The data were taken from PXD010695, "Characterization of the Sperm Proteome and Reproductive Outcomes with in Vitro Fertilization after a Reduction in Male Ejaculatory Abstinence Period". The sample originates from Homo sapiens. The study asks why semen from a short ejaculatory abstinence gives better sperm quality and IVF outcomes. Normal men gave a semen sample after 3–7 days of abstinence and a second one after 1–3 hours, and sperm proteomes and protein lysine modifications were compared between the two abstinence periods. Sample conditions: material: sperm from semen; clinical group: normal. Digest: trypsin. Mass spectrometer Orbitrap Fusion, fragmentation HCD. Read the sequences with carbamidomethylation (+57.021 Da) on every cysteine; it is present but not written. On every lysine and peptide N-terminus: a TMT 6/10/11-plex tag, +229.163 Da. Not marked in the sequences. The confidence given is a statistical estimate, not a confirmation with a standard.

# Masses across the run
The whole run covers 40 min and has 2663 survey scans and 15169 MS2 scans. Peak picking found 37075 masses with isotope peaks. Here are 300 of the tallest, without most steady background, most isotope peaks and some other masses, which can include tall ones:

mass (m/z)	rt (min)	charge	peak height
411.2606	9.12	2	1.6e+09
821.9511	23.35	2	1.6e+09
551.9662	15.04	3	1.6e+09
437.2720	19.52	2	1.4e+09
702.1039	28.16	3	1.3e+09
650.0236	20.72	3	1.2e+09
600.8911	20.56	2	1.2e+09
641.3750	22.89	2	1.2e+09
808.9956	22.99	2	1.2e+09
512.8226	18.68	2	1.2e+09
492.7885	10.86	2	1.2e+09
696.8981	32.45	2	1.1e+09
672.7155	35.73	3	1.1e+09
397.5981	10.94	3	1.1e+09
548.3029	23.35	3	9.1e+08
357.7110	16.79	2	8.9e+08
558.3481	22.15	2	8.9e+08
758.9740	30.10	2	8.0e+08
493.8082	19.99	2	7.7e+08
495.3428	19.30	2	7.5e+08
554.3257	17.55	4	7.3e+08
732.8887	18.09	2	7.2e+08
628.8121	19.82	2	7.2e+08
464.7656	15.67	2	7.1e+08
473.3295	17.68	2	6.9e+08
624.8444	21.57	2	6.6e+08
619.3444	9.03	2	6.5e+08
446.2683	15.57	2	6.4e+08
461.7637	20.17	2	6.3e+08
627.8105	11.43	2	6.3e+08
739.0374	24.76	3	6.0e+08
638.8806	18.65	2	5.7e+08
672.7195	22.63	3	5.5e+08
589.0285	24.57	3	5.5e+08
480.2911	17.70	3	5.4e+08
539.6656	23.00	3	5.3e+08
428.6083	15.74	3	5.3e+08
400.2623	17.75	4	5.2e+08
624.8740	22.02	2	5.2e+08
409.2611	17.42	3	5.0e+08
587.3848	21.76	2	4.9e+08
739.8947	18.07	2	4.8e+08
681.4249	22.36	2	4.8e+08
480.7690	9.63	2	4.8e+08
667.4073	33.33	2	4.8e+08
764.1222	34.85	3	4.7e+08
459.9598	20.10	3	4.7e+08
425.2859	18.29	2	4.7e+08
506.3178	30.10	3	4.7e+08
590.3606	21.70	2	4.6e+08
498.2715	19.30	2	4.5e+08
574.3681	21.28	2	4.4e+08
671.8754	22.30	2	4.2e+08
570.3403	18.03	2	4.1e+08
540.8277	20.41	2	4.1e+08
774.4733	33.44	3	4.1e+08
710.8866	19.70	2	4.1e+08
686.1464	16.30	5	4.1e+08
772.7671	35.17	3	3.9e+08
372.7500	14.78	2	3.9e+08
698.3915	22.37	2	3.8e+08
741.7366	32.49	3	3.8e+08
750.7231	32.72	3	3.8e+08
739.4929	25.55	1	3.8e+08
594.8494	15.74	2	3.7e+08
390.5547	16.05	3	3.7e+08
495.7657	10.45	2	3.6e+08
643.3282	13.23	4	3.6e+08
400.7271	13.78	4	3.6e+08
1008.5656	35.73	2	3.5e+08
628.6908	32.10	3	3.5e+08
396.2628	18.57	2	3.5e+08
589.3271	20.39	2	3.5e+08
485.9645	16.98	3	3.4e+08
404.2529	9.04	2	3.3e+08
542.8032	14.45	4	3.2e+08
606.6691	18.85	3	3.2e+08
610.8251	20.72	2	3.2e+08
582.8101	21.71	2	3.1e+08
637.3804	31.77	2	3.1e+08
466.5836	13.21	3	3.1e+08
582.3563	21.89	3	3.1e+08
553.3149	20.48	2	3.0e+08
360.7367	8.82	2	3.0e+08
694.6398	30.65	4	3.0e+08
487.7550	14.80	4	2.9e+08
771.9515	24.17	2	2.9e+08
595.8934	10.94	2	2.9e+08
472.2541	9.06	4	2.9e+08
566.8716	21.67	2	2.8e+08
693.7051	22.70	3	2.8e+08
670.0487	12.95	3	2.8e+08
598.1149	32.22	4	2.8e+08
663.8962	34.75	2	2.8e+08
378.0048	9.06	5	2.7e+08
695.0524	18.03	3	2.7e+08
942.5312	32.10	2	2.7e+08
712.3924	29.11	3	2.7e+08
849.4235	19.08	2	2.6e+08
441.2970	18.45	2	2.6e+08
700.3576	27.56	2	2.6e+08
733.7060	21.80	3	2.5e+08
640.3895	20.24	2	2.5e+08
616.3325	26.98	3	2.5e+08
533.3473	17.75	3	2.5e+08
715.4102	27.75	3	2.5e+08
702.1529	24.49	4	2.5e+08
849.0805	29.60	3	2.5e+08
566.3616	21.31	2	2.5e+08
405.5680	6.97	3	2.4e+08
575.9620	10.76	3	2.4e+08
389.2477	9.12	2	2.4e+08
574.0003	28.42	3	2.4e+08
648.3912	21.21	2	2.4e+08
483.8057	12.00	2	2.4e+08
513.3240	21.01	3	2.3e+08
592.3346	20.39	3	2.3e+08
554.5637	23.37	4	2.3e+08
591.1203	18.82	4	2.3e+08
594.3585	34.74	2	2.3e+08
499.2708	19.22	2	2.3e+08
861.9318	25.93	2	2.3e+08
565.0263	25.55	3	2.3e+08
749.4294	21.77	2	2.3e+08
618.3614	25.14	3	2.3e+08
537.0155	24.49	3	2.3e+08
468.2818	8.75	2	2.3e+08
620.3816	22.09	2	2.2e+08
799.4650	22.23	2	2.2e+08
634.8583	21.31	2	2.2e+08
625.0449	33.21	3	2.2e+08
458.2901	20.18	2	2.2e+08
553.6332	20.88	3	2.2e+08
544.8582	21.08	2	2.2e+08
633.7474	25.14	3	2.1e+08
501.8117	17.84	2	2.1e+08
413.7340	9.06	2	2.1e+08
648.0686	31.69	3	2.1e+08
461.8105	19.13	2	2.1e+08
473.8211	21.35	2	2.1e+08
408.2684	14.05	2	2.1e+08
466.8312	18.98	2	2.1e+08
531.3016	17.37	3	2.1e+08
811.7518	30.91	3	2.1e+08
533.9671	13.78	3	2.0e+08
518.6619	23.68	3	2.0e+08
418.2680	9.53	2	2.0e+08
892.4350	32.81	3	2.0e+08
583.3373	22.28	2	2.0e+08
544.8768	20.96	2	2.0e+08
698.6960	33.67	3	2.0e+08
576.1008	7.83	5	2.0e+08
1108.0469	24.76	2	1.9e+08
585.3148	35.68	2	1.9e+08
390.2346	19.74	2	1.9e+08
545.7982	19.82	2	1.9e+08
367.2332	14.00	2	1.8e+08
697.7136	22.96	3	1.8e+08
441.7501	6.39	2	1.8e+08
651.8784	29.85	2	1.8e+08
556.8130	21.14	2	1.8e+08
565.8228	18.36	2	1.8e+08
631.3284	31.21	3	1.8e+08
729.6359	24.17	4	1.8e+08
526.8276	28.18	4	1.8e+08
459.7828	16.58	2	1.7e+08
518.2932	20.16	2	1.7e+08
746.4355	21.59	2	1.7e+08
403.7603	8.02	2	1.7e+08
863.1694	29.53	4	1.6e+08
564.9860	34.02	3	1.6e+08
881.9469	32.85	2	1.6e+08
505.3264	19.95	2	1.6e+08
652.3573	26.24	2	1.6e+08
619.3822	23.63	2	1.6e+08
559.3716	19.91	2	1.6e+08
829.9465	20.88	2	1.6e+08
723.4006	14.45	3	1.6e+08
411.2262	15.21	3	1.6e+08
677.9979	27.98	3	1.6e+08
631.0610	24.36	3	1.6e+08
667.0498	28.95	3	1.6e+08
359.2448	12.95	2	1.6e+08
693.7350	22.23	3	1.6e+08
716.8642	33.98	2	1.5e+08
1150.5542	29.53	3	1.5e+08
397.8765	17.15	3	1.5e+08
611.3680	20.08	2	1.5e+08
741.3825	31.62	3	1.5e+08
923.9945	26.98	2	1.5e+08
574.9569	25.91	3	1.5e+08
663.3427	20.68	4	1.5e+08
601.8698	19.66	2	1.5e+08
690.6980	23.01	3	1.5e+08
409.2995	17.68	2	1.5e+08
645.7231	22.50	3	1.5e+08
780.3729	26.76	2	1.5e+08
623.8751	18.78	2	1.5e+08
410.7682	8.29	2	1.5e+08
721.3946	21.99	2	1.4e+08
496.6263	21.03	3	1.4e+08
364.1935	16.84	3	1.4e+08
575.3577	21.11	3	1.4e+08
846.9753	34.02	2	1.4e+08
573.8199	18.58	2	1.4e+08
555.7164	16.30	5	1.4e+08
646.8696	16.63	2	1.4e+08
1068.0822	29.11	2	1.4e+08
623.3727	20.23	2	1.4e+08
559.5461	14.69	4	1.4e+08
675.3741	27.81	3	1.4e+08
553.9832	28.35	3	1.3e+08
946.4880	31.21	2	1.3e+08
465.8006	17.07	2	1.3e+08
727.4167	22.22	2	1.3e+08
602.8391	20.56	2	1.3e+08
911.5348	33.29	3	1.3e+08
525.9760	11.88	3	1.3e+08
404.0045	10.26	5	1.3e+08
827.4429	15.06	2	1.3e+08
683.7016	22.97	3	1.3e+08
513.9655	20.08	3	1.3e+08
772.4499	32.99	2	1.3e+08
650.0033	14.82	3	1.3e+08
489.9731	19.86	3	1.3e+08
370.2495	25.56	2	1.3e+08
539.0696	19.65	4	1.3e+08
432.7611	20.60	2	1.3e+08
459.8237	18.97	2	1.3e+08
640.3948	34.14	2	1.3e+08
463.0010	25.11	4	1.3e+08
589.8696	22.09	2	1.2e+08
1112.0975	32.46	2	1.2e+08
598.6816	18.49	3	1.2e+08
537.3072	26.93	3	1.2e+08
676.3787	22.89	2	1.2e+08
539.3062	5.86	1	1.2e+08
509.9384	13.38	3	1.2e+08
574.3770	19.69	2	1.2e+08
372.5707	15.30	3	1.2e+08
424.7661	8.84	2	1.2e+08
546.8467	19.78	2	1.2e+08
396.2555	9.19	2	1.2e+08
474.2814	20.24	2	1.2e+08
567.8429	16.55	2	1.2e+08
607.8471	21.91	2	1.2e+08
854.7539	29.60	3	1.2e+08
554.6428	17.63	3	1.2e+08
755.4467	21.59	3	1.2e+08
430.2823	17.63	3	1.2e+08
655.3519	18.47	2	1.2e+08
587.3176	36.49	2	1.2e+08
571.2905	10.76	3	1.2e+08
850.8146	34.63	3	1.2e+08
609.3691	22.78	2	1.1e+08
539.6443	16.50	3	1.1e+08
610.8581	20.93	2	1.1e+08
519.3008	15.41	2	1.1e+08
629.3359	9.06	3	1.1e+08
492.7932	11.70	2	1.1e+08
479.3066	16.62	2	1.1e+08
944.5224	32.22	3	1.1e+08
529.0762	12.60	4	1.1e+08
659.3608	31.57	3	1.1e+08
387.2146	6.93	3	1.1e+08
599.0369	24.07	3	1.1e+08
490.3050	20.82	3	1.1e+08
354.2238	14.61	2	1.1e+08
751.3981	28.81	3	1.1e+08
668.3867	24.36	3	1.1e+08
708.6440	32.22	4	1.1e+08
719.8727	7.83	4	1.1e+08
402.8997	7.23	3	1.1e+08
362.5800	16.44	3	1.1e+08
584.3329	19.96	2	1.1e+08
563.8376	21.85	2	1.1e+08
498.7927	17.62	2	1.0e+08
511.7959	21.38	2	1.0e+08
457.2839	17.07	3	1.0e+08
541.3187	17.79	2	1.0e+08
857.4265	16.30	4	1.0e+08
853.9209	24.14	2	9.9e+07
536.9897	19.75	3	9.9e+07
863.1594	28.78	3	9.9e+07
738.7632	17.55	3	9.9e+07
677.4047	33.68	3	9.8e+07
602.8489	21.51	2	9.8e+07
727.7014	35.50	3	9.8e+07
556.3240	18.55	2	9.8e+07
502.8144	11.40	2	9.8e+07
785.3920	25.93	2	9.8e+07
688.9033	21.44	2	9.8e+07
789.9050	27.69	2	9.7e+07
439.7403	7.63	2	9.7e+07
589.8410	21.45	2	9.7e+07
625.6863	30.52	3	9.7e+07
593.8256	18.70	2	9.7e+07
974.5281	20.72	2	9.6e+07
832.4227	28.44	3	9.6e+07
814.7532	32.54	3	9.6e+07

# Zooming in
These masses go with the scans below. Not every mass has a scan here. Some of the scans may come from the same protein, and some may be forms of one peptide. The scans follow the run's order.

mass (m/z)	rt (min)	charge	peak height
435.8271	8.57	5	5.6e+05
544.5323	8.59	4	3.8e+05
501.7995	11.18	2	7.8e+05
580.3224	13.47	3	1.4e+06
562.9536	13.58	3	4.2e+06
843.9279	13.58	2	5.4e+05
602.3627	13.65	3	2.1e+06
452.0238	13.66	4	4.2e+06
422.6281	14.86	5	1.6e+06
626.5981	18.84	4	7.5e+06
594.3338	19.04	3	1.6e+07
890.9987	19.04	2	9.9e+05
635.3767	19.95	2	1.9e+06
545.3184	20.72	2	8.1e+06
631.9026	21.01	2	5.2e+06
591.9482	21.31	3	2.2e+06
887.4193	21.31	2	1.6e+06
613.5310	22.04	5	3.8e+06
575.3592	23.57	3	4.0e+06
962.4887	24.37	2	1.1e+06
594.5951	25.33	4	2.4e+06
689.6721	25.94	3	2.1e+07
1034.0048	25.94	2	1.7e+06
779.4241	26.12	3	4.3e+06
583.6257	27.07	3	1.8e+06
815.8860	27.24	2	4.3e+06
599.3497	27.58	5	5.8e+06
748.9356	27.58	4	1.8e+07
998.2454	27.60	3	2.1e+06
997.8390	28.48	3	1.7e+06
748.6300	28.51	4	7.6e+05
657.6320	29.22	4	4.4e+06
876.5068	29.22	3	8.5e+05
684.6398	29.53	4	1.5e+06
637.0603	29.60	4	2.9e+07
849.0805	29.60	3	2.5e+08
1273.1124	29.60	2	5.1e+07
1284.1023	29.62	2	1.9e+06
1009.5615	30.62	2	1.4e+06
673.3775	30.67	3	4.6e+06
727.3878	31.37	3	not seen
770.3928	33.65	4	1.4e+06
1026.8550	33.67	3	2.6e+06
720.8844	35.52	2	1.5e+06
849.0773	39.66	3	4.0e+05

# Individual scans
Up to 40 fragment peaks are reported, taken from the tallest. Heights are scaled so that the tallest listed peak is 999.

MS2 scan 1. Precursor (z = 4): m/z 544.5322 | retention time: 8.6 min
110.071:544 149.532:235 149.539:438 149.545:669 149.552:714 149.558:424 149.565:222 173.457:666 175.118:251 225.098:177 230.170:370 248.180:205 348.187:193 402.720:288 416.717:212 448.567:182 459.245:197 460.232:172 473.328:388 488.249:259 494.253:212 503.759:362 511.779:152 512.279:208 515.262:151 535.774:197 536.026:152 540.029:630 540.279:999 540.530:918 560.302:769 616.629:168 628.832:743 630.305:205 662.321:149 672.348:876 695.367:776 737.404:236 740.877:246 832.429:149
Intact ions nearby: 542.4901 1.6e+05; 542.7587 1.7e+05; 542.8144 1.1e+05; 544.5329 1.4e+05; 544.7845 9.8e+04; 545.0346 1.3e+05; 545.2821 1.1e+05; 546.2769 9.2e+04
Ion assignments:
imm(H) 110.071
int(HS) 225.098
intact tag 230.170
b4^2 348.187
b5^2 416.717
y9^3 448.567
b6^2 460.232
y2 473.328
y10^3 494.253
y6^2 503.759
parent-H2O^4 540.029
parent-NH3^4 540.279
parent-NH3^4 M+1 540.530
y7^2 560.302
y8^2 628.832
y9^2 672.348
b4 695.367
y10^2 740.877
b5 832.429
Call: VHNDHSHLGCCRPK
Estimated confidence: 0.90
Source protein: Spermatogenesis-associated protein 6 (SPATA6, Q9NWH7)

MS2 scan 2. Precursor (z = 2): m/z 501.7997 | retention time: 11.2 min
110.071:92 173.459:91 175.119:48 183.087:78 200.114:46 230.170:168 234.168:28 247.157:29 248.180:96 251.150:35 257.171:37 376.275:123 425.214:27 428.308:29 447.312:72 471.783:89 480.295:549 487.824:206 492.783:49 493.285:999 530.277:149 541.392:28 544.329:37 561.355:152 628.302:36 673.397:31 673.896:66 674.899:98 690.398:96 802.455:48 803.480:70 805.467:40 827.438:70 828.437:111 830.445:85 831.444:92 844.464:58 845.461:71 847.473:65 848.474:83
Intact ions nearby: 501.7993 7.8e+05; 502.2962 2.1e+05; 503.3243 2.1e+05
Ion assignments: nothing assigned
Call: not identified

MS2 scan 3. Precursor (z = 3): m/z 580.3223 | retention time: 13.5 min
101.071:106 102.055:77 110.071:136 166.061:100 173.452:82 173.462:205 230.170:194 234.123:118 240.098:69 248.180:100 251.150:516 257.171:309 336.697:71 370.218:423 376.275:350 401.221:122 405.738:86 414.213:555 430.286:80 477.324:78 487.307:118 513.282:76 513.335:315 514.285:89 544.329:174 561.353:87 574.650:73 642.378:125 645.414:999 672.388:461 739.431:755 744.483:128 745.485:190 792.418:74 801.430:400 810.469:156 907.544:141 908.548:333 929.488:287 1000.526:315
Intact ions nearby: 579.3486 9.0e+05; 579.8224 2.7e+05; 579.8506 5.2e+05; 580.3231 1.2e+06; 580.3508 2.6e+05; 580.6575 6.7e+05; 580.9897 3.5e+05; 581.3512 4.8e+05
Ion assignments:
imm(Q) 101.071
imm(E) 102.055
imm(H) 110.071
intact tag 230.170
y2^2 257.171
y4^2 370.218
y1 376.275
y5^2 405.738
b2 430.286
b3 487.307
y2 513.335
b4 544.329
parent-NH3^3 574.650
y3 642.378
b5 672.388
y4 739.431
b6 801.430
y5 810.469
b7 929.488
b8 1000.526
Call: SLGGQEQAPEHK
Estimated confidence: 0.99
Source protein: Acrosin-binding protein (ACRBP, Q8NEB7)

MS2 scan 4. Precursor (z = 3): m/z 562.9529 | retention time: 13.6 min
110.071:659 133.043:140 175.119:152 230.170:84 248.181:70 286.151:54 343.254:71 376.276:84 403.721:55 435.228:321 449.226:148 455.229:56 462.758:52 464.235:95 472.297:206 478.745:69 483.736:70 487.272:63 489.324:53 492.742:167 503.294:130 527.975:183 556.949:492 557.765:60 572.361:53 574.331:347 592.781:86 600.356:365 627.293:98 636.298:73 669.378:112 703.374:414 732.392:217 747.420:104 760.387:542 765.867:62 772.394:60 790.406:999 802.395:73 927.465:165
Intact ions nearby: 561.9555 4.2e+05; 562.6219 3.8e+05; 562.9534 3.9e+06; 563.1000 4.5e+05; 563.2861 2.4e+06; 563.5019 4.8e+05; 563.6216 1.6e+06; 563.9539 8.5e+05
Ion assignments:
imm(H) 110.071
imm(C(cam)) 133.043
y1 175.119
intact tag 230.170
y2-NH3 286.151
b1 343.254
b5^2 449.226
y8-H2O^2 455.229
y8^2 464.235
b2 472.297
b6-H2O^2 483.736
b6^2 492.742
y4 503.294
parent-H2O^3 556.949
a3 572.361
y5 574.331
b8^2 592.781
b3 600.356
b9-H2O^2 627.293
b9^2 636.298
y6 703.374
a4 732.392
b4 760.387
y7-H2O 772.394
y7 790.406
y8 927.465
Call: LEQCHSEASLQR
Estimated confidence: 0.99
Source protein: Acrosin-binding protein (ACRBP, Q8NEB7)

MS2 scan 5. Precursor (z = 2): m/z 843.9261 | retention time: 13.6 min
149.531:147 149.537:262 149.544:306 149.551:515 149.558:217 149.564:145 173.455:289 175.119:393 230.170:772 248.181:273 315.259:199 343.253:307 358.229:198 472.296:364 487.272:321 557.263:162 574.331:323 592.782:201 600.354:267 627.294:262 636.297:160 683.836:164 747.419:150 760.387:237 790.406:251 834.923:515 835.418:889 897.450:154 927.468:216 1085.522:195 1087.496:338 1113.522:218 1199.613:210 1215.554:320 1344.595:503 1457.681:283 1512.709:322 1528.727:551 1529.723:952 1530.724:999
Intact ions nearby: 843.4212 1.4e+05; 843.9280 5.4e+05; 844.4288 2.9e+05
Same neutral mass as scan 4, at another charge and at about the same time. Recurring here: that scan's b3, b4, b8^2, b9^2, y1, y5, y7 and y8.
Ion assignments:
y1 175.119
intact tag 230.170
a1 315.259
b1 343.253
b2 472.296
b7^2 557.263
y5 574.331
b8^2 592.782
b3 600.354
b9-H2O^2 627.294
b9^2 636.297
b10-H2O^2 683.836
b4 760.387
y7 790.406
parent-H2O^2 834.923
parent-NH3^2 835.418
b5 897.450
y8 927.468
a7 1085.522
y9 1087.496
b7 1113.522
y10 1215.554
y11 1344.595
Call: LEQCHSEASLQR
Estimated confidence: 0.99
Source protein: Acrosin-binding protein (ACRBP, Q8NEB7)

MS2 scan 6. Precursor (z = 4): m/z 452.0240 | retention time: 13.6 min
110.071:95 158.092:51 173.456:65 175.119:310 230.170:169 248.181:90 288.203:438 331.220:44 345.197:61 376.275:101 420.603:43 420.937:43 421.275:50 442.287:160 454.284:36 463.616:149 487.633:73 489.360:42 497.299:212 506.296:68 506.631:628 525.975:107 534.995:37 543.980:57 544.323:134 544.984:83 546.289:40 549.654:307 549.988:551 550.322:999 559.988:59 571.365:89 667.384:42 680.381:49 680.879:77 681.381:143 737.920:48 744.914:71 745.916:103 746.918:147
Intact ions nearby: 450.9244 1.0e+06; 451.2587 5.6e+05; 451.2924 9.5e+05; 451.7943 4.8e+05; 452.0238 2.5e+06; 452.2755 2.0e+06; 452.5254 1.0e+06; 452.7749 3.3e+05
Ion assignments:
y1-NH3 158.092
y1 175.119
intact tag 230.170
y2 288.203
b1 345.197
b5^3 420.603
b5^3 M+1 420.937
b5^3 M+2 421.275
b6^3 463.616
y8^3 487.633
b7^3 506.631
b8^3 544.323
y4 546.289
Call: DKAKEEELR
Estimated confidence: 0.90
Source protein: KH domain-containing, RNA-binding, signal transduction-associated protein 1 (KHDRBS1, Q07666) (or a close relative)

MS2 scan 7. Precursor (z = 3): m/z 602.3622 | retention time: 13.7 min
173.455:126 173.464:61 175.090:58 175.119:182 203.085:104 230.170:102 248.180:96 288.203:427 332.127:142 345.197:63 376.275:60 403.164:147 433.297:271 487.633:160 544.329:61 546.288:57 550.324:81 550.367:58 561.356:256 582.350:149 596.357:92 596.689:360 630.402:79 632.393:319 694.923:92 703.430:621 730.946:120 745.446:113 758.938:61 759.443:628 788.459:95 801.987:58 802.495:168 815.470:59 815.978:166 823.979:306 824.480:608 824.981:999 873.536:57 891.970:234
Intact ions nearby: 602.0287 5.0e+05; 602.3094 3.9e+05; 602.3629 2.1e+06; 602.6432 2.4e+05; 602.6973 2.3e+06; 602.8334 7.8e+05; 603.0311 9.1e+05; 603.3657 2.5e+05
The same neutral mass as scan 6, in a different charge state and at about the same time. Recurring here: that scan's b1, y1, y2, y4 and y8^3.
Ion assignments:
y1 175.119
intact tag 230.170
y2 288.203
b1 345.197
y8^3 487.633
y4 546.288
parent-H2O^3 596.357
parent-NH3^3 596.689
b5^2 630.402
b6^2 694.923
y8^2 730.946
b7^2 759.443
b8^2 815.978
Call: DKAKEEELR
Estimated confidence: 0.98
Source protein: KH domain-containing, RNA-binding, signal transduction-associated protein 1 (KHDRBS1, Q07666) (or a close relative)

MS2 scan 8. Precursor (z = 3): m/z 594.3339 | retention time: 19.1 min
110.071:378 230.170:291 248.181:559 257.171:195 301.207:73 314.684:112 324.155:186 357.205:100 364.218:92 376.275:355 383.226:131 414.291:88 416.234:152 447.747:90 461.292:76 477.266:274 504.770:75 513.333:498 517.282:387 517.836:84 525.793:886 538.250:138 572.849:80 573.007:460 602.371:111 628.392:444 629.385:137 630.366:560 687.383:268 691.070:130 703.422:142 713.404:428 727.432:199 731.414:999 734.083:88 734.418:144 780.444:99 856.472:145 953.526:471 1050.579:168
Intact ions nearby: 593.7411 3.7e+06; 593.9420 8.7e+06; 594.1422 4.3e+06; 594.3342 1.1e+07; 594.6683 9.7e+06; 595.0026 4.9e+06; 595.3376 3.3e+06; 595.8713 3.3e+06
Ion assignments:
imm(H) 110.071
intact tag 230.170
y2^2 257.171
b1 301.207
y3^2 314.684
int(PPE) 324.155
y4^2 364.218
y1 376.275
b2 416.234
y6^2 477.266
y2 513.333
b3 517.282
y7^2 525.793
int(PPEVD) 538.250
a4 602.371
b4 630.366
a5 703.422
b5-H2O 713.404
y4 727.432
b5 731.414
y5 856.472
y6 953.526
y7 1050.579
Call: ADTLTPPEVDHK
Estimated confidence: 0.99
Source protein: Isoform 7 of Septin-4 (SEPTIN4, O43236-7) (or a close relative)

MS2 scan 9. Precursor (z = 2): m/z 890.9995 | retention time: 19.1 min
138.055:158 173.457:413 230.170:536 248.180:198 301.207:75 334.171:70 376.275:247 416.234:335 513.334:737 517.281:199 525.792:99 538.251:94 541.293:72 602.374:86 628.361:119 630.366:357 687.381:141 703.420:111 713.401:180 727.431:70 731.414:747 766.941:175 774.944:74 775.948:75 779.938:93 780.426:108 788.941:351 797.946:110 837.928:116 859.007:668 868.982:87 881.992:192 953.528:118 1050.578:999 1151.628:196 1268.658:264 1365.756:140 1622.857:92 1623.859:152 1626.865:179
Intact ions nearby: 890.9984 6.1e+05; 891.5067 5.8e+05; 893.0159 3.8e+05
Same neutral mass as scan 8, in a different charge state and at about the same time. Recurring here: scan 8's b4, b5, y1, y2, y4, y6, y7 and y7^2.
Ion assignments:
intact tag 230.170
b1 301.207
y1 376.275
b2 416.234
y2 513.334
b3 517.281
y7^2 525.792
int(PPEVD) 538.251
a4 602.374
y3 628.361
b4 630.366
a5 703.420
b5-H2O 713.401
y4 727.431
b5 731.414
parent-H2O^2 881.992
y6 953.528
y7 1050.578
y8 1151.628
b10 1268.658
y10 1365.756
Call: ADTLTPPEVDHK
Estimated confidence: 0.99
Source protein: Isoform 7 of Septin-4 (SEPTIN4, O43236-7) (or a close relative)

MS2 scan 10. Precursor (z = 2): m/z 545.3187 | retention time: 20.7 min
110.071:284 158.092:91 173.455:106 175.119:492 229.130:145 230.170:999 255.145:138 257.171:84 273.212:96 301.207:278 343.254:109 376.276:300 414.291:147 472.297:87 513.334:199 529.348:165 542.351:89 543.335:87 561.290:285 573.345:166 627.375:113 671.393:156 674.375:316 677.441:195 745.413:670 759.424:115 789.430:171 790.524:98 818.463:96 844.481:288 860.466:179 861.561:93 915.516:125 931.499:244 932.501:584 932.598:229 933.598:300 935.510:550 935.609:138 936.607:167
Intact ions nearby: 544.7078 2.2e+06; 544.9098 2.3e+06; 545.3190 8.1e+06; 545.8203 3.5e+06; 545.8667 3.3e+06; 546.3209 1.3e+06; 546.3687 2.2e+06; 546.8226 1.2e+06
Ion assignments:
y1-NH3 158.092
y1 175.119
y2-NH3 229.130
intact tag 230.170
a1 273.212
b1 301.207
y5 529.348
b3 561.290
b4 674.375
b5 745.413
y7 789.430
b6 844.481
b7 915.516
Call: AMELAVAR
Estimated confidence: 0.99
Source protein: Coiled-coil domain-containing protein 40 (CCDC40, Q4G0X9)

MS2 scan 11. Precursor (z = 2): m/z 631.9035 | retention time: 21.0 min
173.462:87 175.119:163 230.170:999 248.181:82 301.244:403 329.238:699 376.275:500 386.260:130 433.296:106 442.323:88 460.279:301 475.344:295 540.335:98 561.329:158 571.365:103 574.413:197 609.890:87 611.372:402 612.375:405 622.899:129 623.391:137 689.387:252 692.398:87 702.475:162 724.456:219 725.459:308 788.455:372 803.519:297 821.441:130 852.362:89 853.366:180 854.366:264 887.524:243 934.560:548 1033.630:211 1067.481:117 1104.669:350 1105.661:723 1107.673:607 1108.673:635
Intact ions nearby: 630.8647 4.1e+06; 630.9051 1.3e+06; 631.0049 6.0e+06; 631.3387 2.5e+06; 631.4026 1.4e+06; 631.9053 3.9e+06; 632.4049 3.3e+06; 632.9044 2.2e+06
Ion assignments:
intact tag 230.170
a1 301.244
b1 329.238
y1 376.275
b2 460.279
y2 475.344
b3 561.329
y3 574.413
parent-H2O^2 622.899
parent-NH3^2 623.391
b4 689.387
y4 702.475
b5 788.455
y5 803.519
b6 887.524
y6 934.560
Call: VMTQVVK
Estimated confidence: 0.90
Source protein: Coiled-coil domain-containing protein 40 (CCDC40, Q4G0X9)

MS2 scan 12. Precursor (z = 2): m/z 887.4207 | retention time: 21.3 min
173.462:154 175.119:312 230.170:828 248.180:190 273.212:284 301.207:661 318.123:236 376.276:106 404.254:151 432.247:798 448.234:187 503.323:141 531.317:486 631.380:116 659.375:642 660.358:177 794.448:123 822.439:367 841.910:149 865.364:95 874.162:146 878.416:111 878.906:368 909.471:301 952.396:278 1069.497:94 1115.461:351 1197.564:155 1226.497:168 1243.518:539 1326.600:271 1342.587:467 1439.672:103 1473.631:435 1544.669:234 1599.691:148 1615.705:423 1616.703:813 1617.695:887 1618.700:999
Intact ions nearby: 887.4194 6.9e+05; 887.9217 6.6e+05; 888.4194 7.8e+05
Ion assignments:
y1 175.119
intact tag 230.170
a1 273.212
b1 301.207
y2-NH3 318.123
a2 404.254
b2 432.247
y3 448.234
a3 503.323
b3 531.317
a4 631.380
b4 659.375
a5 794.448
b5 822.439
y6 865.364
parent-H2O^2 878.416
parent-NH3^2 878.906
b6 909.471
y7 952.396
b7 1069.497
y8 1115.461
b8 1197.564
y9-NH3 1226.497
y9 1243.518
b9 1326.600
y10 1342.587
y11 1473.631
Call: AMVQYSCQELCR
Estimated confidence: 0.99
Source protein: Maestro heat-like repeat-containing protein family member 7 (MROH7, Q68CQ1)

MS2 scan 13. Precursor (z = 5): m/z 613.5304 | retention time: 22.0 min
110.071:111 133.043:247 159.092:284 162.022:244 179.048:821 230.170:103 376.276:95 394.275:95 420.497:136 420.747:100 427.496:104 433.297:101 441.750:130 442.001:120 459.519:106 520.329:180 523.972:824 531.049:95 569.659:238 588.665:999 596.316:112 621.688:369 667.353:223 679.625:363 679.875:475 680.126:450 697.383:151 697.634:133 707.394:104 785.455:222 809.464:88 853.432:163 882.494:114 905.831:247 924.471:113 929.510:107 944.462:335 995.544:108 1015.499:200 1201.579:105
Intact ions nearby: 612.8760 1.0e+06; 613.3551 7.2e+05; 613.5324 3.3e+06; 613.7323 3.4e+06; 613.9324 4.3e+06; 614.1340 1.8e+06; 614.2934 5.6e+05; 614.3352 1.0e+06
Ion assignments:
imm(H) 110.071
imm(C(cam)) 133.043
imm(W) 159.092
y1 179.048
intact tag 230.170
b3^2 394.275
b10^3 523.972
b11^3 569.659
b12^3 588.665
b13^3 621.688
b15^3 707.394
b10^2 785.455
b12^2 882.494
b21^3 905.831
b22^3 929.510
y9 944.462
y10 1015.499
y11 1201.579
Call: KSIPLRDGEDHGVWAGGLRPDAVC
Estimated confidence: 0.90
Source protein: Tektin-1 (TEKT1, Q969V4)

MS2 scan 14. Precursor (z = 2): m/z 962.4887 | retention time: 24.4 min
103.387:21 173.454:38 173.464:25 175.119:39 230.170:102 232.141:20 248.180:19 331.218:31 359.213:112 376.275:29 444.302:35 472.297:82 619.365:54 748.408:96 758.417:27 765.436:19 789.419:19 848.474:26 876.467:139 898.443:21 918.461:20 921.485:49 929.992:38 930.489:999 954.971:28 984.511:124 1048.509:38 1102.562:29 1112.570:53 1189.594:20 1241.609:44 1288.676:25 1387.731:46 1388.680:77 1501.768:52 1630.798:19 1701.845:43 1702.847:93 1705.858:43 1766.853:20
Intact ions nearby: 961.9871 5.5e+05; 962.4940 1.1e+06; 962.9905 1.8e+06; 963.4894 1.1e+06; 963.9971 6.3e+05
Ion assignments:
y1 175.119
intact tag 230.170
a1 331.218
b1 359.213
a2 444.302
b2 472.297
b3 619.365
b4 748.408
y7-CH4SO 758.417
a5 848.474
b5 876.467
parent-CH4SO^2 930.489
y9-CH4SO 984.511
y9 1048.509
b7 1102.562
y10-CH4SO 1112.570
b8 1189.594
y11-CH4SO 1241.609
b10 1387.731
y12-CH4SO 1388.680
b11 1501.768
Call: EIFEQPESVVNTM[+15.9949]R
Estimated confidence: 0.99
Source protein: Glutamine--fructose-6-phosphate aminotransferase [isomerizing] 1 (GFPT1, Q06210)

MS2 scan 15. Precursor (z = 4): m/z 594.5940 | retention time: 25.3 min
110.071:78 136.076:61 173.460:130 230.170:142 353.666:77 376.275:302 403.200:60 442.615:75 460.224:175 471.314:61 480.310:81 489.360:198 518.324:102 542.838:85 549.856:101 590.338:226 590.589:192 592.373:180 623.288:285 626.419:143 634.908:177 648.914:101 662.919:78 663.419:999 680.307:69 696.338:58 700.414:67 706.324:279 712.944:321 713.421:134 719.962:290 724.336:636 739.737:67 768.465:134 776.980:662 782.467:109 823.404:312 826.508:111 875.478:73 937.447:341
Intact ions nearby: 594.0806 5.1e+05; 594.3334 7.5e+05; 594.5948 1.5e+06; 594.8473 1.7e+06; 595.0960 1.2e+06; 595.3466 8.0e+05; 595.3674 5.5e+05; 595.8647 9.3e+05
Ion assignments:
imm(H) 110.071
imm(Y) 136.076
intact tag 230.170
y1 376.275
y8^3 442.615
b2 460.224
y9^3 480.310
y2 489.360
y10^3 518.324
y5^2 549.856
parent-NH3^4 590.338
parent-NH3^4 M+1 590.589
b3 623.288
y3 626.419
y7^2 634.908
y8^2 663.419
a4 696.338
b4-H2O 706.324
y9^2 719.962
b4 724.336
y10-NH3^2 768.465
y10^2 776.980
b5 823.404
b12^2 875.478
b6 937.447
Call: DDYTVNLGGLKDHIK
Estimated confidence: 0.99
Source protein: Glutamine--fructose-6-phosphate aminotransferase [isomerizing] 1 (GFPT1, Q06210)

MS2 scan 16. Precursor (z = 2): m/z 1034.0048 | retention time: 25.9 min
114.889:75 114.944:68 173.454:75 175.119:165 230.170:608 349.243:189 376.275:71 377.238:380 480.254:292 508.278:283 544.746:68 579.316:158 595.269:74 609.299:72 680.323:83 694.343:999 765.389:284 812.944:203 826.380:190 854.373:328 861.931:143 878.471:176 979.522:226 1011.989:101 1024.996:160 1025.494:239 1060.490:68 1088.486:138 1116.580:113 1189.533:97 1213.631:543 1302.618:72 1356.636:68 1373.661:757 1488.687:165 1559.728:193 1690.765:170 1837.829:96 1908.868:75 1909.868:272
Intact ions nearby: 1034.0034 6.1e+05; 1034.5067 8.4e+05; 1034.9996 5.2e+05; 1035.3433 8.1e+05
Ion assignments:
y1 175.119
intact tag 230.170
a1 349.243
b1 377.238
y4 480.254
b2 508.278
b3 579.316
b8^2 595.269
y5 609.299
b10^2 680.323
b4 694.343
y7 765.389
a5 826.380
b5 854.373
y8 878.471
y9 979.522
parent-H2O^2 1024.996
parent-NH3^2 1025.494
a7 1060.490
b7 1088.486
y10 1116.580
b8 1189.533
y11 1213.631
b9 1302.618
y12-NH3 1356.636
y12 1373.661
y13 1488.687
y14 1559.728
y15 1690.765
Call: FMADCPHTIGVEFGTR
Estimated confidence: 0.99
Source protein: Ras-related protein Rab-14 (RAB14, P61106)

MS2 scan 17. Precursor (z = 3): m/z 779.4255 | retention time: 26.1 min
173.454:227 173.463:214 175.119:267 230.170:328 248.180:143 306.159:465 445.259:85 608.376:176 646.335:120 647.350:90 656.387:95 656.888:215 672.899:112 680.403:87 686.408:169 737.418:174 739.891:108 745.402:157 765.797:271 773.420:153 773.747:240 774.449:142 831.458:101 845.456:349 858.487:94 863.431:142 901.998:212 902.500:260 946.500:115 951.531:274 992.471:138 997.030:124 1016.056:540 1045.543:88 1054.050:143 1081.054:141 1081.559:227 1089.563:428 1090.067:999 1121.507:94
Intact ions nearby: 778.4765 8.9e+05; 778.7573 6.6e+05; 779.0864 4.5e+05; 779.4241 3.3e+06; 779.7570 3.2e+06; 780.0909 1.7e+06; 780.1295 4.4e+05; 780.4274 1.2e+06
Ion assignments:
y1 175.119
intact tag 230.170
y2 306.159
b2 445.259
b7^2 608.376
b4 646.335
y5 647.350
b8^2 672.899
b9^2 737.418
y10^2 739.891
b5 745.402
parent-H2O^3 773.420
parent-NH3^3 773.747
b11^2 845.456
b6 858.487
y7 863.431
b12^2 901.998
b12^2 M+1 902.500
y14^2 946.500
b13^2 951.531
y8 992.471
y15^2 997.030
b14^2 1016.056
y9 1121.507
Call: NTSNVIKEESELVEMR
Estimated confidence: 0.99
Source protein: Fucose-1-phosphate guanylyltransferase (FPGT, O14772)

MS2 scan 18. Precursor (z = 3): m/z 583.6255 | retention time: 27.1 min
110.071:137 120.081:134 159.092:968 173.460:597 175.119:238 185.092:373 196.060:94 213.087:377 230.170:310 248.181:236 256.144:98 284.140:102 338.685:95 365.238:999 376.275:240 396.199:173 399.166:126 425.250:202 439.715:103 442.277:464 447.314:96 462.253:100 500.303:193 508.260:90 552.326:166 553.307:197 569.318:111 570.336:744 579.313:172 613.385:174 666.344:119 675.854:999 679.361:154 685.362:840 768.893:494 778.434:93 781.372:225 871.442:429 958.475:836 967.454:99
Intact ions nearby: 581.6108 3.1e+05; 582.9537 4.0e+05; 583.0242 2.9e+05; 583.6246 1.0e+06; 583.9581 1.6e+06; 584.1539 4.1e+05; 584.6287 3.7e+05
Ion assignments:
imm(W) 159.092
y1 175.119
intact tag 230.170
y4-NH3 425.250
y4 442.277
y5-NH3 553.307
y5 570.336
y6 685.362
y7 871.442
y8 958.475
Call: DPWYSWDQPGLR
Estimated confidence: 0.99
Source protein: NADH dehydrogenase [ubiquinone] 1 beta subcomplex subunit 8, mitochondrial (NDUFB8, O95169)

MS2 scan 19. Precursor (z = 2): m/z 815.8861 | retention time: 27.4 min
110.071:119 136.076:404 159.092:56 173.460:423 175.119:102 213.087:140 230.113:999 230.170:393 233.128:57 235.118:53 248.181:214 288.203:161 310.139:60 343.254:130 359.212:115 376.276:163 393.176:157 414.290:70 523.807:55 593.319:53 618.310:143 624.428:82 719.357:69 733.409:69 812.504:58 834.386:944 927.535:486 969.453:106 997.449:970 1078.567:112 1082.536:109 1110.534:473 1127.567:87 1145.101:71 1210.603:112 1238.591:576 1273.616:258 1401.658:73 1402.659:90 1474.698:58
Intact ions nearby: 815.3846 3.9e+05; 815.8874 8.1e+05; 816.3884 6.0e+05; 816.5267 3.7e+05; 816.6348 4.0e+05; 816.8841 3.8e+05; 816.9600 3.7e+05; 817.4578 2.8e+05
Ion assignments:
imm(Y) 136.076
y2-NH3 213.087
y2 230.113
intact tag 230.170
b1 343.254
y3 393.176
b3 618.310
b4 719.357
b5 834.386
a6 969.453
b6 997.449
a7 1082.536
b7 1110.534
a8 1210.603
b8 1238.591
b9 1401.658
b9 M+1 1402.659
Call: ICDTDYIQYPN
Estimated confidence: 0.99
Source protein: Acrosin-binding protein (ACRBP, Q8NEB7)

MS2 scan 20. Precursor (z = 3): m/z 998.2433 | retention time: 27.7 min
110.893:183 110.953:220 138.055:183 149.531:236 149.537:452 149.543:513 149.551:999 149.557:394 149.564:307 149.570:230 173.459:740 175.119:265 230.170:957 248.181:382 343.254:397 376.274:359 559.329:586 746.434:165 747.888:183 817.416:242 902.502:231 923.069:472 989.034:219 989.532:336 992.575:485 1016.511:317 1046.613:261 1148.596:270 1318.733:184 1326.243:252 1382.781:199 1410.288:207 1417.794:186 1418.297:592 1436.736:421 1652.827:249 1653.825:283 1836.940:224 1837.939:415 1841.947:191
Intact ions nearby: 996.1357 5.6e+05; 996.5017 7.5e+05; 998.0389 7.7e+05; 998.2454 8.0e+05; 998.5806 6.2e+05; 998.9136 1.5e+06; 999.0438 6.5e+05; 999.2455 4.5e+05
Ion assignments:
intact tag 230.170
b1 343.254
y1 376.274
y4 746.434
b6 902.502
b10^2 923.069
parent-NH3^3 992.575
y7 1148.596
Call: LTLTEDKLKDCLENQQK
Estimated confidence: 0.90
Source protein: POC1 centriolar protein homolog B (POC1B, Q8TC44)

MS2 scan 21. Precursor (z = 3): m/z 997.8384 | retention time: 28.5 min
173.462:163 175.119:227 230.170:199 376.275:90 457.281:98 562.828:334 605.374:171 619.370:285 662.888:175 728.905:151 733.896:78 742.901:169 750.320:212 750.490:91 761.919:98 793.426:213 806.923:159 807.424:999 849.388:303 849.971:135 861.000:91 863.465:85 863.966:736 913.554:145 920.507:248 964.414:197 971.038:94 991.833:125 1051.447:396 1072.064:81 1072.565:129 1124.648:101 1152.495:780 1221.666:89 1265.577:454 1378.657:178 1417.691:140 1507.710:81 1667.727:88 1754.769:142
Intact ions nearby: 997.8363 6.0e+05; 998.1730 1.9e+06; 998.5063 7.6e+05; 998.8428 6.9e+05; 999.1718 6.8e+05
Ion assignments:
y1 175.119
intact tag 230.170
b3^2 457.281
b5^2 562.828
b6^2 619.370
b7^2 662.888
b8-H2O^2 733.896
b8^2 742.901
y6 750.320
b2 750.490
b9^2 807.424
y7 849.388
b10^2 863.966
b3 913.554
b11^2 920.507
y8 964.414
b12^2 971.038
parent-H2O^3 991.833
y9 1051.447
b14^2 1072.064
b14^2 M+1 1072.565
b5 1124.648
y10 1152.495
y11 1265.577
y12 1378.657
y13 1507.710
y14 1667.727
y15 1754.769
Call: YKYPNISCELLTSDVSQMNDR
Estimated confidence: 0.99
Source protein: Serine/threonine-protein phosphatase 6 regulatory subunit 3 (PPP6R3, Q5H9R7)

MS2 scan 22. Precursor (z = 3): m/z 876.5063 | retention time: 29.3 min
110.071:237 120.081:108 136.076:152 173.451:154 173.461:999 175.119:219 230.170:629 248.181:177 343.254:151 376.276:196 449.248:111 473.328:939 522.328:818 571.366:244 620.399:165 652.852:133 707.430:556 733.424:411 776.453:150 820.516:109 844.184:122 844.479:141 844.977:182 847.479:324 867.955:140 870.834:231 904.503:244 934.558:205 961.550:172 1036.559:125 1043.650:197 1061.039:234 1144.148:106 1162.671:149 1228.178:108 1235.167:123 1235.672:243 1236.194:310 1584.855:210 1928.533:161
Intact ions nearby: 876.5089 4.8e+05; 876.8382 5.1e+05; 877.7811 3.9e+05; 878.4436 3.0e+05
Ion assignments:
imm(H) 110.071
imm(F) 120.081
intact tag 230.170
b1 343.254
y1 376.276
y2 473.328
b5^2 522.328
b3 571.366
y3 620.399
y4 707.430
b9^2 733.424
y5 820.516
b11^2 847.479
parent-NH3^3 870.834
b12^2 904.503
y6 934.558
b5 1043.650
y8 1162.671
y12 1584.855
Call: IIDKN[+0.9840]GIHDLDNISFPK
Estimated confidence: 0.99
Source protein: Proteasome subunit beta type-2 (PSMB2, P49721)

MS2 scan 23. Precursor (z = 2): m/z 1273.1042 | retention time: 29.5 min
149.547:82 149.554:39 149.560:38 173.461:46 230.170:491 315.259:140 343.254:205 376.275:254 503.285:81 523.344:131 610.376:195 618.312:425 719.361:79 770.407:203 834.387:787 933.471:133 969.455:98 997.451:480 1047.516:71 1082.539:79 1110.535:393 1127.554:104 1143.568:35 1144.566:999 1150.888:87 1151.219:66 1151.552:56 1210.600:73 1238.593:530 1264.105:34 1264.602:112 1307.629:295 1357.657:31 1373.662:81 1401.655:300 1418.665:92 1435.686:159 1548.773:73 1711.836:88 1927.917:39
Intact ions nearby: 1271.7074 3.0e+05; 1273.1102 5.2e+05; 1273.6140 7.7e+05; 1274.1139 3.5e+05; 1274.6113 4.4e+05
Relative to scan 19, the neutral mass is about 914.44 Da heavier. Shared peaks include that scan's b1, b3, b4, b5, b6, b7, b8 and b9. Shifted by that mass: that scan's y2 to 1144.566 (y7 here), y3 to 1307.629 (y8 here).
Ion assignments:
intact tag 230.170
a1 315.259
b1 343.254
y1 376.275
b2 503.285
y2 523.344
y3 610.376
b3 618.312
b4 719.361
y4 770.407
b5 834.387
y5 933.471
a6 969.455
b6 997.451
y6 1047.516
a7 1082.539
b7 1110.535
y7 1144.566
a8 1210.600
b8 1238.593
parent-H2O^2 1264.105
parent-NH3^2 1264.602
y8 1307.629
a9 1373.662
b9 1401.655
y9-NH3 1418.665
y9 1435.686
y10 1548.773
y11 1711.836
y13 1927.917
Call: ICDTDYIQYPNYCSFK
Estimated confidence: 0.90
Source protein: Acrosin-binding protein (ACRBP, Q8NEB7)

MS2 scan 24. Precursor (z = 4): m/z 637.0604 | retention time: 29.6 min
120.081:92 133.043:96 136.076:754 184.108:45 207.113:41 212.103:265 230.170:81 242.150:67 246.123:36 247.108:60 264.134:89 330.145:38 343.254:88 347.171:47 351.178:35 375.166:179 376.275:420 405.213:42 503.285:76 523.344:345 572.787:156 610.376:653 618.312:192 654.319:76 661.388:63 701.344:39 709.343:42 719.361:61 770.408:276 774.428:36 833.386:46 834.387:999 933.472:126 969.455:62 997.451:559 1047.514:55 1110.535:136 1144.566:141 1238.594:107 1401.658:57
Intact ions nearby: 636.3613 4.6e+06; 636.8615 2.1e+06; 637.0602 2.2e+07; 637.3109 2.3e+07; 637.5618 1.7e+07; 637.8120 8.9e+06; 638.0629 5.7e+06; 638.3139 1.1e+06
Same neutral mass as scan 23, in a different charge state and at about the same time. Recurring here: that scan's b9, y1, y2, y3, y4, y5, y6 and y7.
Ion assignments:
imm(F) 120.081
imm(C(cam)) 133.043
imm(Y) 136.076
int(PN-CO) 184.108
int(PN) 212.103
intact tag 230.170
int(IQ) 242.150
b1 343.254
int(YPN) 375.166
y1 376.275
int(YIQ) 405.213
b2 503.285
y2 523.344
y7^2 572.787
y3 610.376
b3 618.312
y8^2 654.319
b4-H2O 701.344
y9-H2O^2 709.343
b4 719.361
y4 770.408
b5 834.387
y5 933.472
a6 969.455
b6 997.451
y6 1047.514
b7 1110.535
y7 1144.566
b8 1238.594
b9 1401.658
Call: ICDTDYIQYPNYCSFK
Estimated confidence: 0.99
Source protein: Acrosin-binding protein (ACRBP, Q8NEB7)

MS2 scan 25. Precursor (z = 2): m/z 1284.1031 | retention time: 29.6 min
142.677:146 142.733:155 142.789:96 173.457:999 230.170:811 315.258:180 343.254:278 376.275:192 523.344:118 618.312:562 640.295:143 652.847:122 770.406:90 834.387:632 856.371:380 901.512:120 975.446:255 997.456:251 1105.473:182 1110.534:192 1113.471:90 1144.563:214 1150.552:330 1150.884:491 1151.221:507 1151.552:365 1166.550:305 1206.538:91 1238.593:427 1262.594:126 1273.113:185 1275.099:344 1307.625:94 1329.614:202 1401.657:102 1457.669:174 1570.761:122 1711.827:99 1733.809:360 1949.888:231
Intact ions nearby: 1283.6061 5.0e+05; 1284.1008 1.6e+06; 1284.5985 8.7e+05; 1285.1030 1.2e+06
Ion assignments: nothing assigned
Call: not identified

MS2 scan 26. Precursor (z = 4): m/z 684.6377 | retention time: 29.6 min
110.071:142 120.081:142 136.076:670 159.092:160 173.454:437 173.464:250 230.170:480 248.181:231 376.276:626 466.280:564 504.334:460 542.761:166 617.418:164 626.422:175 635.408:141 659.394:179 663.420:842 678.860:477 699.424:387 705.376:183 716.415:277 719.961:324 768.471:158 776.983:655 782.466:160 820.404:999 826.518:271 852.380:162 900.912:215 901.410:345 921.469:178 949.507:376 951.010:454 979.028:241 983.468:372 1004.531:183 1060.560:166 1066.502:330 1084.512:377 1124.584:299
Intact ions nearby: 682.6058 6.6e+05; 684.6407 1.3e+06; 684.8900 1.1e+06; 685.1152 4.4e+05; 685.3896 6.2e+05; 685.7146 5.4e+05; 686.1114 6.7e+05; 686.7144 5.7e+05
Compared with scan 15, this peptide measures about 360.17 Da heavier. Recurring here: scan 15's y1, y3, y8^2, y9^2 and y10^2. Moved by the same mass: scan 15's b2 to 820.404 (b5 here), b3 to 983.468 (b6 here), b4 to 1084.512 (b7 here).
Ion assignments:
imm(H) 110.071
imm(F) 120.081
imm(Y) 136.076
intact tag 230.170
y1 376.276
y3 626.422
y8^2 663.420
b4 705.376
y9^2 719.961
y10-NH3^2 768.471
y10^2 776.983
b5 820.404
y11^2 826.518
b6 983.468
b7-H2O 1066.502
b7 1084.512
Call: VNFDDYTVNLGGLKDHIK
Estimated confidence: 0.99
Source protein: Glutamine--fructose-6-phosphate aminotransferase [isomerizing] 1 (GFPT1, Q06210)

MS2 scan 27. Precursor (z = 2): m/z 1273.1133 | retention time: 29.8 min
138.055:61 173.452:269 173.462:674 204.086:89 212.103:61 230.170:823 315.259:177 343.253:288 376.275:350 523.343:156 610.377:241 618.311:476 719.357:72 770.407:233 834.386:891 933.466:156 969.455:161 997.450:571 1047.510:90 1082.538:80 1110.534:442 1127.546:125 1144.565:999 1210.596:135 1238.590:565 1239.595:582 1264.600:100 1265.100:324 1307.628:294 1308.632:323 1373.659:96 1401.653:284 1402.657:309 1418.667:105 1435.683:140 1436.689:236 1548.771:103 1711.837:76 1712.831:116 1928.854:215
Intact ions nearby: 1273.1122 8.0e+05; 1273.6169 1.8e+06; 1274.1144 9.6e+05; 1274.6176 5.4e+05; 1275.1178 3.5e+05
The same neutral mass as scan 24, in a different charge state and at about the same time. Shared peaks include that scan's b9, y1, y2, y3, y4, y5, y6 and y7.
Ion assignments:
int(PN) 212.103
intact tag 230.170
a1 315.259
b1 343.253
y1 376.275
y2 523.343
y3 610.377
b3 618.311
b4 719.357
y4 770.407
b5 834.386
y5 933.466
a6 969.455
b6 997.450
y6 1047.510
a7 1082.538
b7 1110.534
y7-NH3 1127.546
y7 1144.565
a8 1210.596
b8 1238.590
b8 M+1 1239.595
parent-NH3^2 1264.600
y8 1307.628
y8 M+1 1308.632
a9 1373.659
b9 1401.653
b9 M+1 1402.657
y9-NH3 1418.667
y9 1435.683
y9 M+1 1436.689
y10 1548.771
y11 1711.837
y11 M+1 1712.831
Call: ICDTDYIQYPNYCSFK
Estimated confidence: 0.99
Source protein: Acrosin-binding protein (ACRBP, Q8NEB7)

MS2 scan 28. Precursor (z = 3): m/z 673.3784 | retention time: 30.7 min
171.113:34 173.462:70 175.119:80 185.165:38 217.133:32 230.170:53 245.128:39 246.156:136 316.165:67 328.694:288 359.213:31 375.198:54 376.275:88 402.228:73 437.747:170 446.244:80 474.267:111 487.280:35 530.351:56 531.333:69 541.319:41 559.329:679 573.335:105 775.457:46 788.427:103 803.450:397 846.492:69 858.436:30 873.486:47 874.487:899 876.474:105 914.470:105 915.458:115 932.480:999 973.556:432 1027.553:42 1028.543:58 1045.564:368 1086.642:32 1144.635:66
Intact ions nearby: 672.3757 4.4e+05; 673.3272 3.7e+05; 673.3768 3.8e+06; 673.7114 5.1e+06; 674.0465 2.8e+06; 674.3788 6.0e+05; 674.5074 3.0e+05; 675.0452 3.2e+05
Ion assignments:
int(AV) 171.113
y1 175.119
int(PF-CO) 217.133
intact tag 230.170
int(PF) 245.128
y2 246.156
int(PFA) 316.165
y6-H2O^2 328.694
b1 359.213
y3 375.198
b2 446.244
y4 474.267
a3 531.333
b3-H2O 541.319
b3 559.329
y5 573.335
a5 775.457
y7 788.427
b5 803.450
a6 846.492
y8-NH3 858.436
b6 874.487
y9-H2O 914.470
y9-NH3 915.458
y9 932.480
b7 973.556
y10-H2O 1027.553
y10-NH3 1028.543
y10 1045.564
b8 1086.642
y11 1144.635
Call: ESIPFAVIGSNTVVEAR
Estimated confidence: 0.99
Source protein: Isoform 7 of Septin-4 (SEPTIN4, O43236-7) (or a close relative)

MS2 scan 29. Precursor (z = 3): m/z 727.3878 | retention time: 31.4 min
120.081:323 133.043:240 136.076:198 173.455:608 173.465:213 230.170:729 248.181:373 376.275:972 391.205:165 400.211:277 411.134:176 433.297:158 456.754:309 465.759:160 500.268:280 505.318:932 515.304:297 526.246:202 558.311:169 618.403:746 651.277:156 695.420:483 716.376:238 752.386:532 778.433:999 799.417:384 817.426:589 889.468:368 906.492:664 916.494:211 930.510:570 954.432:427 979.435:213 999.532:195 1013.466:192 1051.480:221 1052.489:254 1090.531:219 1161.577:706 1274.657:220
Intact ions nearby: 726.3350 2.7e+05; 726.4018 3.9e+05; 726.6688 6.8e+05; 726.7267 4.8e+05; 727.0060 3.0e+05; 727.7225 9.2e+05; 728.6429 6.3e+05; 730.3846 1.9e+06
Ion assignments:
imm(C(cam)) 133.043
intact tag 230.170
y1 376.275
y2 505.318
b3 515.304
y3 618.403
b6 716.376
y4 778.433
b7-H2O 799.417
b7 817.426
y5-NH3 889.468
y5 906.492
b8 930.510
b9 1090.531
b10 1161.577
b11 1274.657
Call: IGN[+0.9840]GGSTLCALQCLEK
Estimated confidence: 0.95
Source protein: Fucose-1-phosphate guanylyltransferase (FPGT, O14772) (or a close relative)

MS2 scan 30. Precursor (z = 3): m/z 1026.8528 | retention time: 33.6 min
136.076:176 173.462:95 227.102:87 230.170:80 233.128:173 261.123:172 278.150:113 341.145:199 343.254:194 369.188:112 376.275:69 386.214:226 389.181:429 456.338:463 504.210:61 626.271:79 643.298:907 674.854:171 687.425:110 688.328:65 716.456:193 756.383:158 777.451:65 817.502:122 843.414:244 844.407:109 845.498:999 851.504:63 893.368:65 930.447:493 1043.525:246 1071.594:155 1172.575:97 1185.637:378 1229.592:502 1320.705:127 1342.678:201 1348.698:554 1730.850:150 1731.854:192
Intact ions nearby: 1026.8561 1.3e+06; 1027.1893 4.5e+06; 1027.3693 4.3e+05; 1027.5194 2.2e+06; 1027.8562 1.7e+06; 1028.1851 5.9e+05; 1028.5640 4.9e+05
Ion assignments:
imm(Y) 136.076
int(EP) 227.102
intact tag 230.170
int(PY-CO) 233.128
int(PY) 261.123
int(PEN) 341.145
b1 343.254
y4-NH3 369.188
y4 386.214
int(PYQ) 389.181
b2 456.338
int(PENY) 504.210
y6-NH3 626.271
y6 643.298
int(PYQLGE) 688.328
b4 716.456
y7 756.383
a5 817.502
y8 843.414
b5 845.498
y9 930.447
y10 1043.525
b7 1071.594
y11 1172.575
b8 1185.637
y12 1229.592
a9 1320.705
y13 1342.678
b9 1348.698
y16 1730.850
y16 M+1 1731.854
Call: LLPYEPENYPYQLGEISSLPCPGGR
Estimated confidence: 0.99
Source protein: Sperm-associated antigen 8 (SPAG8, Q99932)

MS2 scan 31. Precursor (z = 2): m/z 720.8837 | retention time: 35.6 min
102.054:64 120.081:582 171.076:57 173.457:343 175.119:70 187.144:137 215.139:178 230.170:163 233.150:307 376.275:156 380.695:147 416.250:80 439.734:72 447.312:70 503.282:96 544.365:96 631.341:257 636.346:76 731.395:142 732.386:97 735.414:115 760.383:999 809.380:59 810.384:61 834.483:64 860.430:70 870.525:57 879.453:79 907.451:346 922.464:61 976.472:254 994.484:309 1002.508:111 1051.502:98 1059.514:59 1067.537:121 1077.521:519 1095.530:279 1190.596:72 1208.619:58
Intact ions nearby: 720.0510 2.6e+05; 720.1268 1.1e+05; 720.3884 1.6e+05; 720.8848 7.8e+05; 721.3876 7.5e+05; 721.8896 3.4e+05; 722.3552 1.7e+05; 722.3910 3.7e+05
Ion assignments:
imm(E) 102.054
imm(F) 120.081
y2-H2O 215.139
intact tag 230.170
y2 233.150
b1 416.250
b2 503.282
b3 631.341
a4 732.386
b4 760.383
a5 879.453
b5 907.451
b6-H2O 976.472
b6 994.484
a7 1067.537
b7-H2O 1077.521
b7 1095.530
b8-H2O 1190.596
b8 1208.619
Call: WSQEFSTLTL
Estimated confidence: 0.99
Source protein: Acrosin-binding protein (ACRBP, Q8NEB7)

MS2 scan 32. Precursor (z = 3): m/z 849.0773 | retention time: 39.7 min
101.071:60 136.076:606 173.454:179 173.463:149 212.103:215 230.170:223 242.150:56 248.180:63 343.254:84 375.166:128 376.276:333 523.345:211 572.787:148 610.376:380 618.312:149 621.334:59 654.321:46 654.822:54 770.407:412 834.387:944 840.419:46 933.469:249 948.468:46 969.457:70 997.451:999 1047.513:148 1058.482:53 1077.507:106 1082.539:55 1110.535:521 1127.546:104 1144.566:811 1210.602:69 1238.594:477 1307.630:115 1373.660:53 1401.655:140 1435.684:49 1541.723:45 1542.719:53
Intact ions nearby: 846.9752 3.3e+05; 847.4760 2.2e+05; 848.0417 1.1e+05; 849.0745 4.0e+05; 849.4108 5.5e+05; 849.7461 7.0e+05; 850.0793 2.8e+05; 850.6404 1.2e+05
Same neutral mass as scan 27, in a different charge state, but 10 min later. Shared peaks include that scan's y2, y3, y4, y5, y6, y7, y8 and y9.
Ion assignments:
imm(Q) 101.071
imm(Y) 136.076
int(PN) 212.103
intact tag 230.170
int(IQ) 242.150
b1 343.254
int(YPN) 375.166
y1 376.276
y2 523.345
y7^2 572.787
y3 610.376
b3 618.312
y8^2 654.321
y8^2 M+1 654.822
y4 770.407
b5 834.387
y5 933.469
a6 969.457
b6 997.451
y6 1047.513
a7 1082.539
b7 1110.535
y7-NH3 1127.546
y7 1144.566
a8 1210.602
b8 1238.594
y8 1307.630
a9 1373.660
b9 1401.655
y9 1435.684
Call: ICDTDYIQYPNYCSFK
Estimated confidence: 0.99
Source protein: Acrosin-binding protein (ACRBP, Q8NEB7)

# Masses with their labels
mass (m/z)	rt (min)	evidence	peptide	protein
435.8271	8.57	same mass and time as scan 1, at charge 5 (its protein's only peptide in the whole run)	VHNDHSHLGCCRPK	SPATA6 (rests on one peptide)
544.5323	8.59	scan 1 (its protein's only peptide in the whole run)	VHNDHSHLGCCRPK	SPATA6 (rests on one peptide)
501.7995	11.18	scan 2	no label	-
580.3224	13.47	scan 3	SLGGQEQAPEHK	ACRBP
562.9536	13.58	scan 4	LEQCHSEASLQR	ACRBP
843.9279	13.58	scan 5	LEQCHSEASLQR	ACRBP
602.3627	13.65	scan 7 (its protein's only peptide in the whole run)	DKAKEEELR	KHDRBS1 (or a close relative) (rests on one peptide)
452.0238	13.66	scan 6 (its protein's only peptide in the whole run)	DKAKEEELR	KHDRBS1 (or a close relative) (rests on one peptide)
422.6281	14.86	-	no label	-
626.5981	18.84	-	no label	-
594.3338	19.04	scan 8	ADTLTPPEVDHK	SEPTIN4 (or a close relative)
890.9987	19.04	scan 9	ADTLTPPEVDHK	SEPTIN4 (or a close relative)
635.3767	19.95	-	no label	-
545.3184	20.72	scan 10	AMELAVAR	CCDC40
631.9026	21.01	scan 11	VMTQVVK	CCDC40
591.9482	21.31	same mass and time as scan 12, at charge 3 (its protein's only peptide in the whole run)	AMVQYSCQELCR	MROH7 (rests on one peptide)
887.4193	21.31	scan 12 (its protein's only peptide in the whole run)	AMVQYSCQELCR	MROH7 (rests on one peptide)
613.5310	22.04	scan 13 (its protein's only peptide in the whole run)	KSIPLRDGEDHGVWAGGLRPDAVC	TEKT1 (rests on one peptide)
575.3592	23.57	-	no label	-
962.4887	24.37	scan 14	EIFEQPESVVNTM[+15.9949]R	GFPT1
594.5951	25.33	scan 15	DDYTVNLGGLKDHIK	GFPT1
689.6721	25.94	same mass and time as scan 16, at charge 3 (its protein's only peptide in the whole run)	FMADCPHTIGVEFGTR	RAB14 (rests on one peptide)
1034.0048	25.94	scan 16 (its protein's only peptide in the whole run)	FMADCPHTIGVEFGTR	RAB14 (rests on one peptide)
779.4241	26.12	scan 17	NTSNVIKEESELVEMR	FPGT
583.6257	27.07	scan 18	DPWYSWDQPGLR	NDUFB8
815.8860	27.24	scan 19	ICDTDYIQYPN	ACRBP
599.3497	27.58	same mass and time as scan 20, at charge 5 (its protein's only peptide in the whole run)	LTLTEDKLKDCLENQQK	POC1B (rests on one peptide)
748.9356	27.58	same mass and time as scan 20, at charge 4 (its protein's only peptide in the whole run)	LTLTEDKLKDCLENQQK	POC1B (rests on one peptide)
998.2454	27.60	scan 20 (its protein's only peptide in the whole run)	LTLTEDKLKDCLENQQK	POC1B (rests on one peptide)
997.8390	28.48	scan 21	YKYPNISCELLTSDVSQMNDR	PPP6R3
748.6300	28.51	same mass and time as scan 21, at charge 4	YKYPNISCELLTSDVSQMNDR	PPP6R3
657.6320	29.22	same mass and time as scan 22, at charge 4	IIDKN[+0.9840]GIHDLDNISFPK	PSMB2
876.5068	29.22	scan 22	IIDKN[+0.9840]GIHDLDNISFPK	PSMB2
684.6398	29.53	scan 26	VNFDDYTVNLGGLKDHIK	GFPT1
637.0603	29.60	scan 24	ICDTDYIQYPNYCSFK	ACRBP
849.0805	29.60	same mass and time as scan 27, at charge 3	ICDTDYIQYPNYCSFK	ACRBP
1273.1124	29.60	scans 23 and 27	ICDTDYIQYPNYCSFK	ACRBP
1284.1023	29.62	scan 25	no label	-
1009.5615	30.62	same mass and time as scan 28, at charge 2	ESIPFAVIGSNTVVEAR	SEPTIN4 (or a close relative)
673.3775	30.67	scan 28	ESIPFAVIGSNTVVEAR	SEPTIN4 (or a close relative)
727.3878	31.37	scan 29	IGN[+0.9840]GGSTLCALQCLEK	FPGT (or a close relative)
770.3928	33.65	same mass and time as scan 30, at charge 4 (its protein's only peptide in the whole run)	LLPYEPENYPYQLGEISSLPCPGGR	SPAG8 (rests on one peptide)
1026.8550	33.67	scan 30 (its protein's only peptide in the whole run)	LLPYEPENYPYQLGEISSLPCPGGR	SPAG8 (rests on one peptide)
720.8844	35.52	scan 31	WSQEFSTLTL	ACRBP
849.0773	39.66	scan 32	ICDTDYIQYPNYCSFK	ACRBP

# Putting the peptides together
- Scans 3, 4, 5, 19, 23, 24, 27, 31 and 32: 5 peptides of Acrosin-binding protein (ACRBP, Q8NEB7). These scans cover residues 185-196, 382-393, 476-491 and 530-539 of its 543 residues.
- Scans 8, 9 and 28: 2 peptides of Isoform 7 of Septin-4 (SEPTIN4, O43236-7). These scans cover residues 809-820 and 858-874 of its 996 residues. Each could also come from a close relative.
- Scans 10 and 11: 2 peptides of Coiled-coil domain-containing protein 40 (CCDC40, Q4G0X9). These scans cover residues 417-423 and 960-967 of its 1142 residues.
- Scans 14, 15 and 26: 3 peptides of Glutamine--fructose-6-phosphate aminotransferase [isomerizing] 1 (GFPT1, Q06210). These scans cover residues 346-359 and 362-379 of its 699 residues.
- Scans 17 and 29: 2 peptides of Fucose-1-phosphate guanylyltransferase (FPGT, O14772). These scans cover residues 96-111 and 332-347 of its 607 residues. 1 of the peptides could also come from a close relative.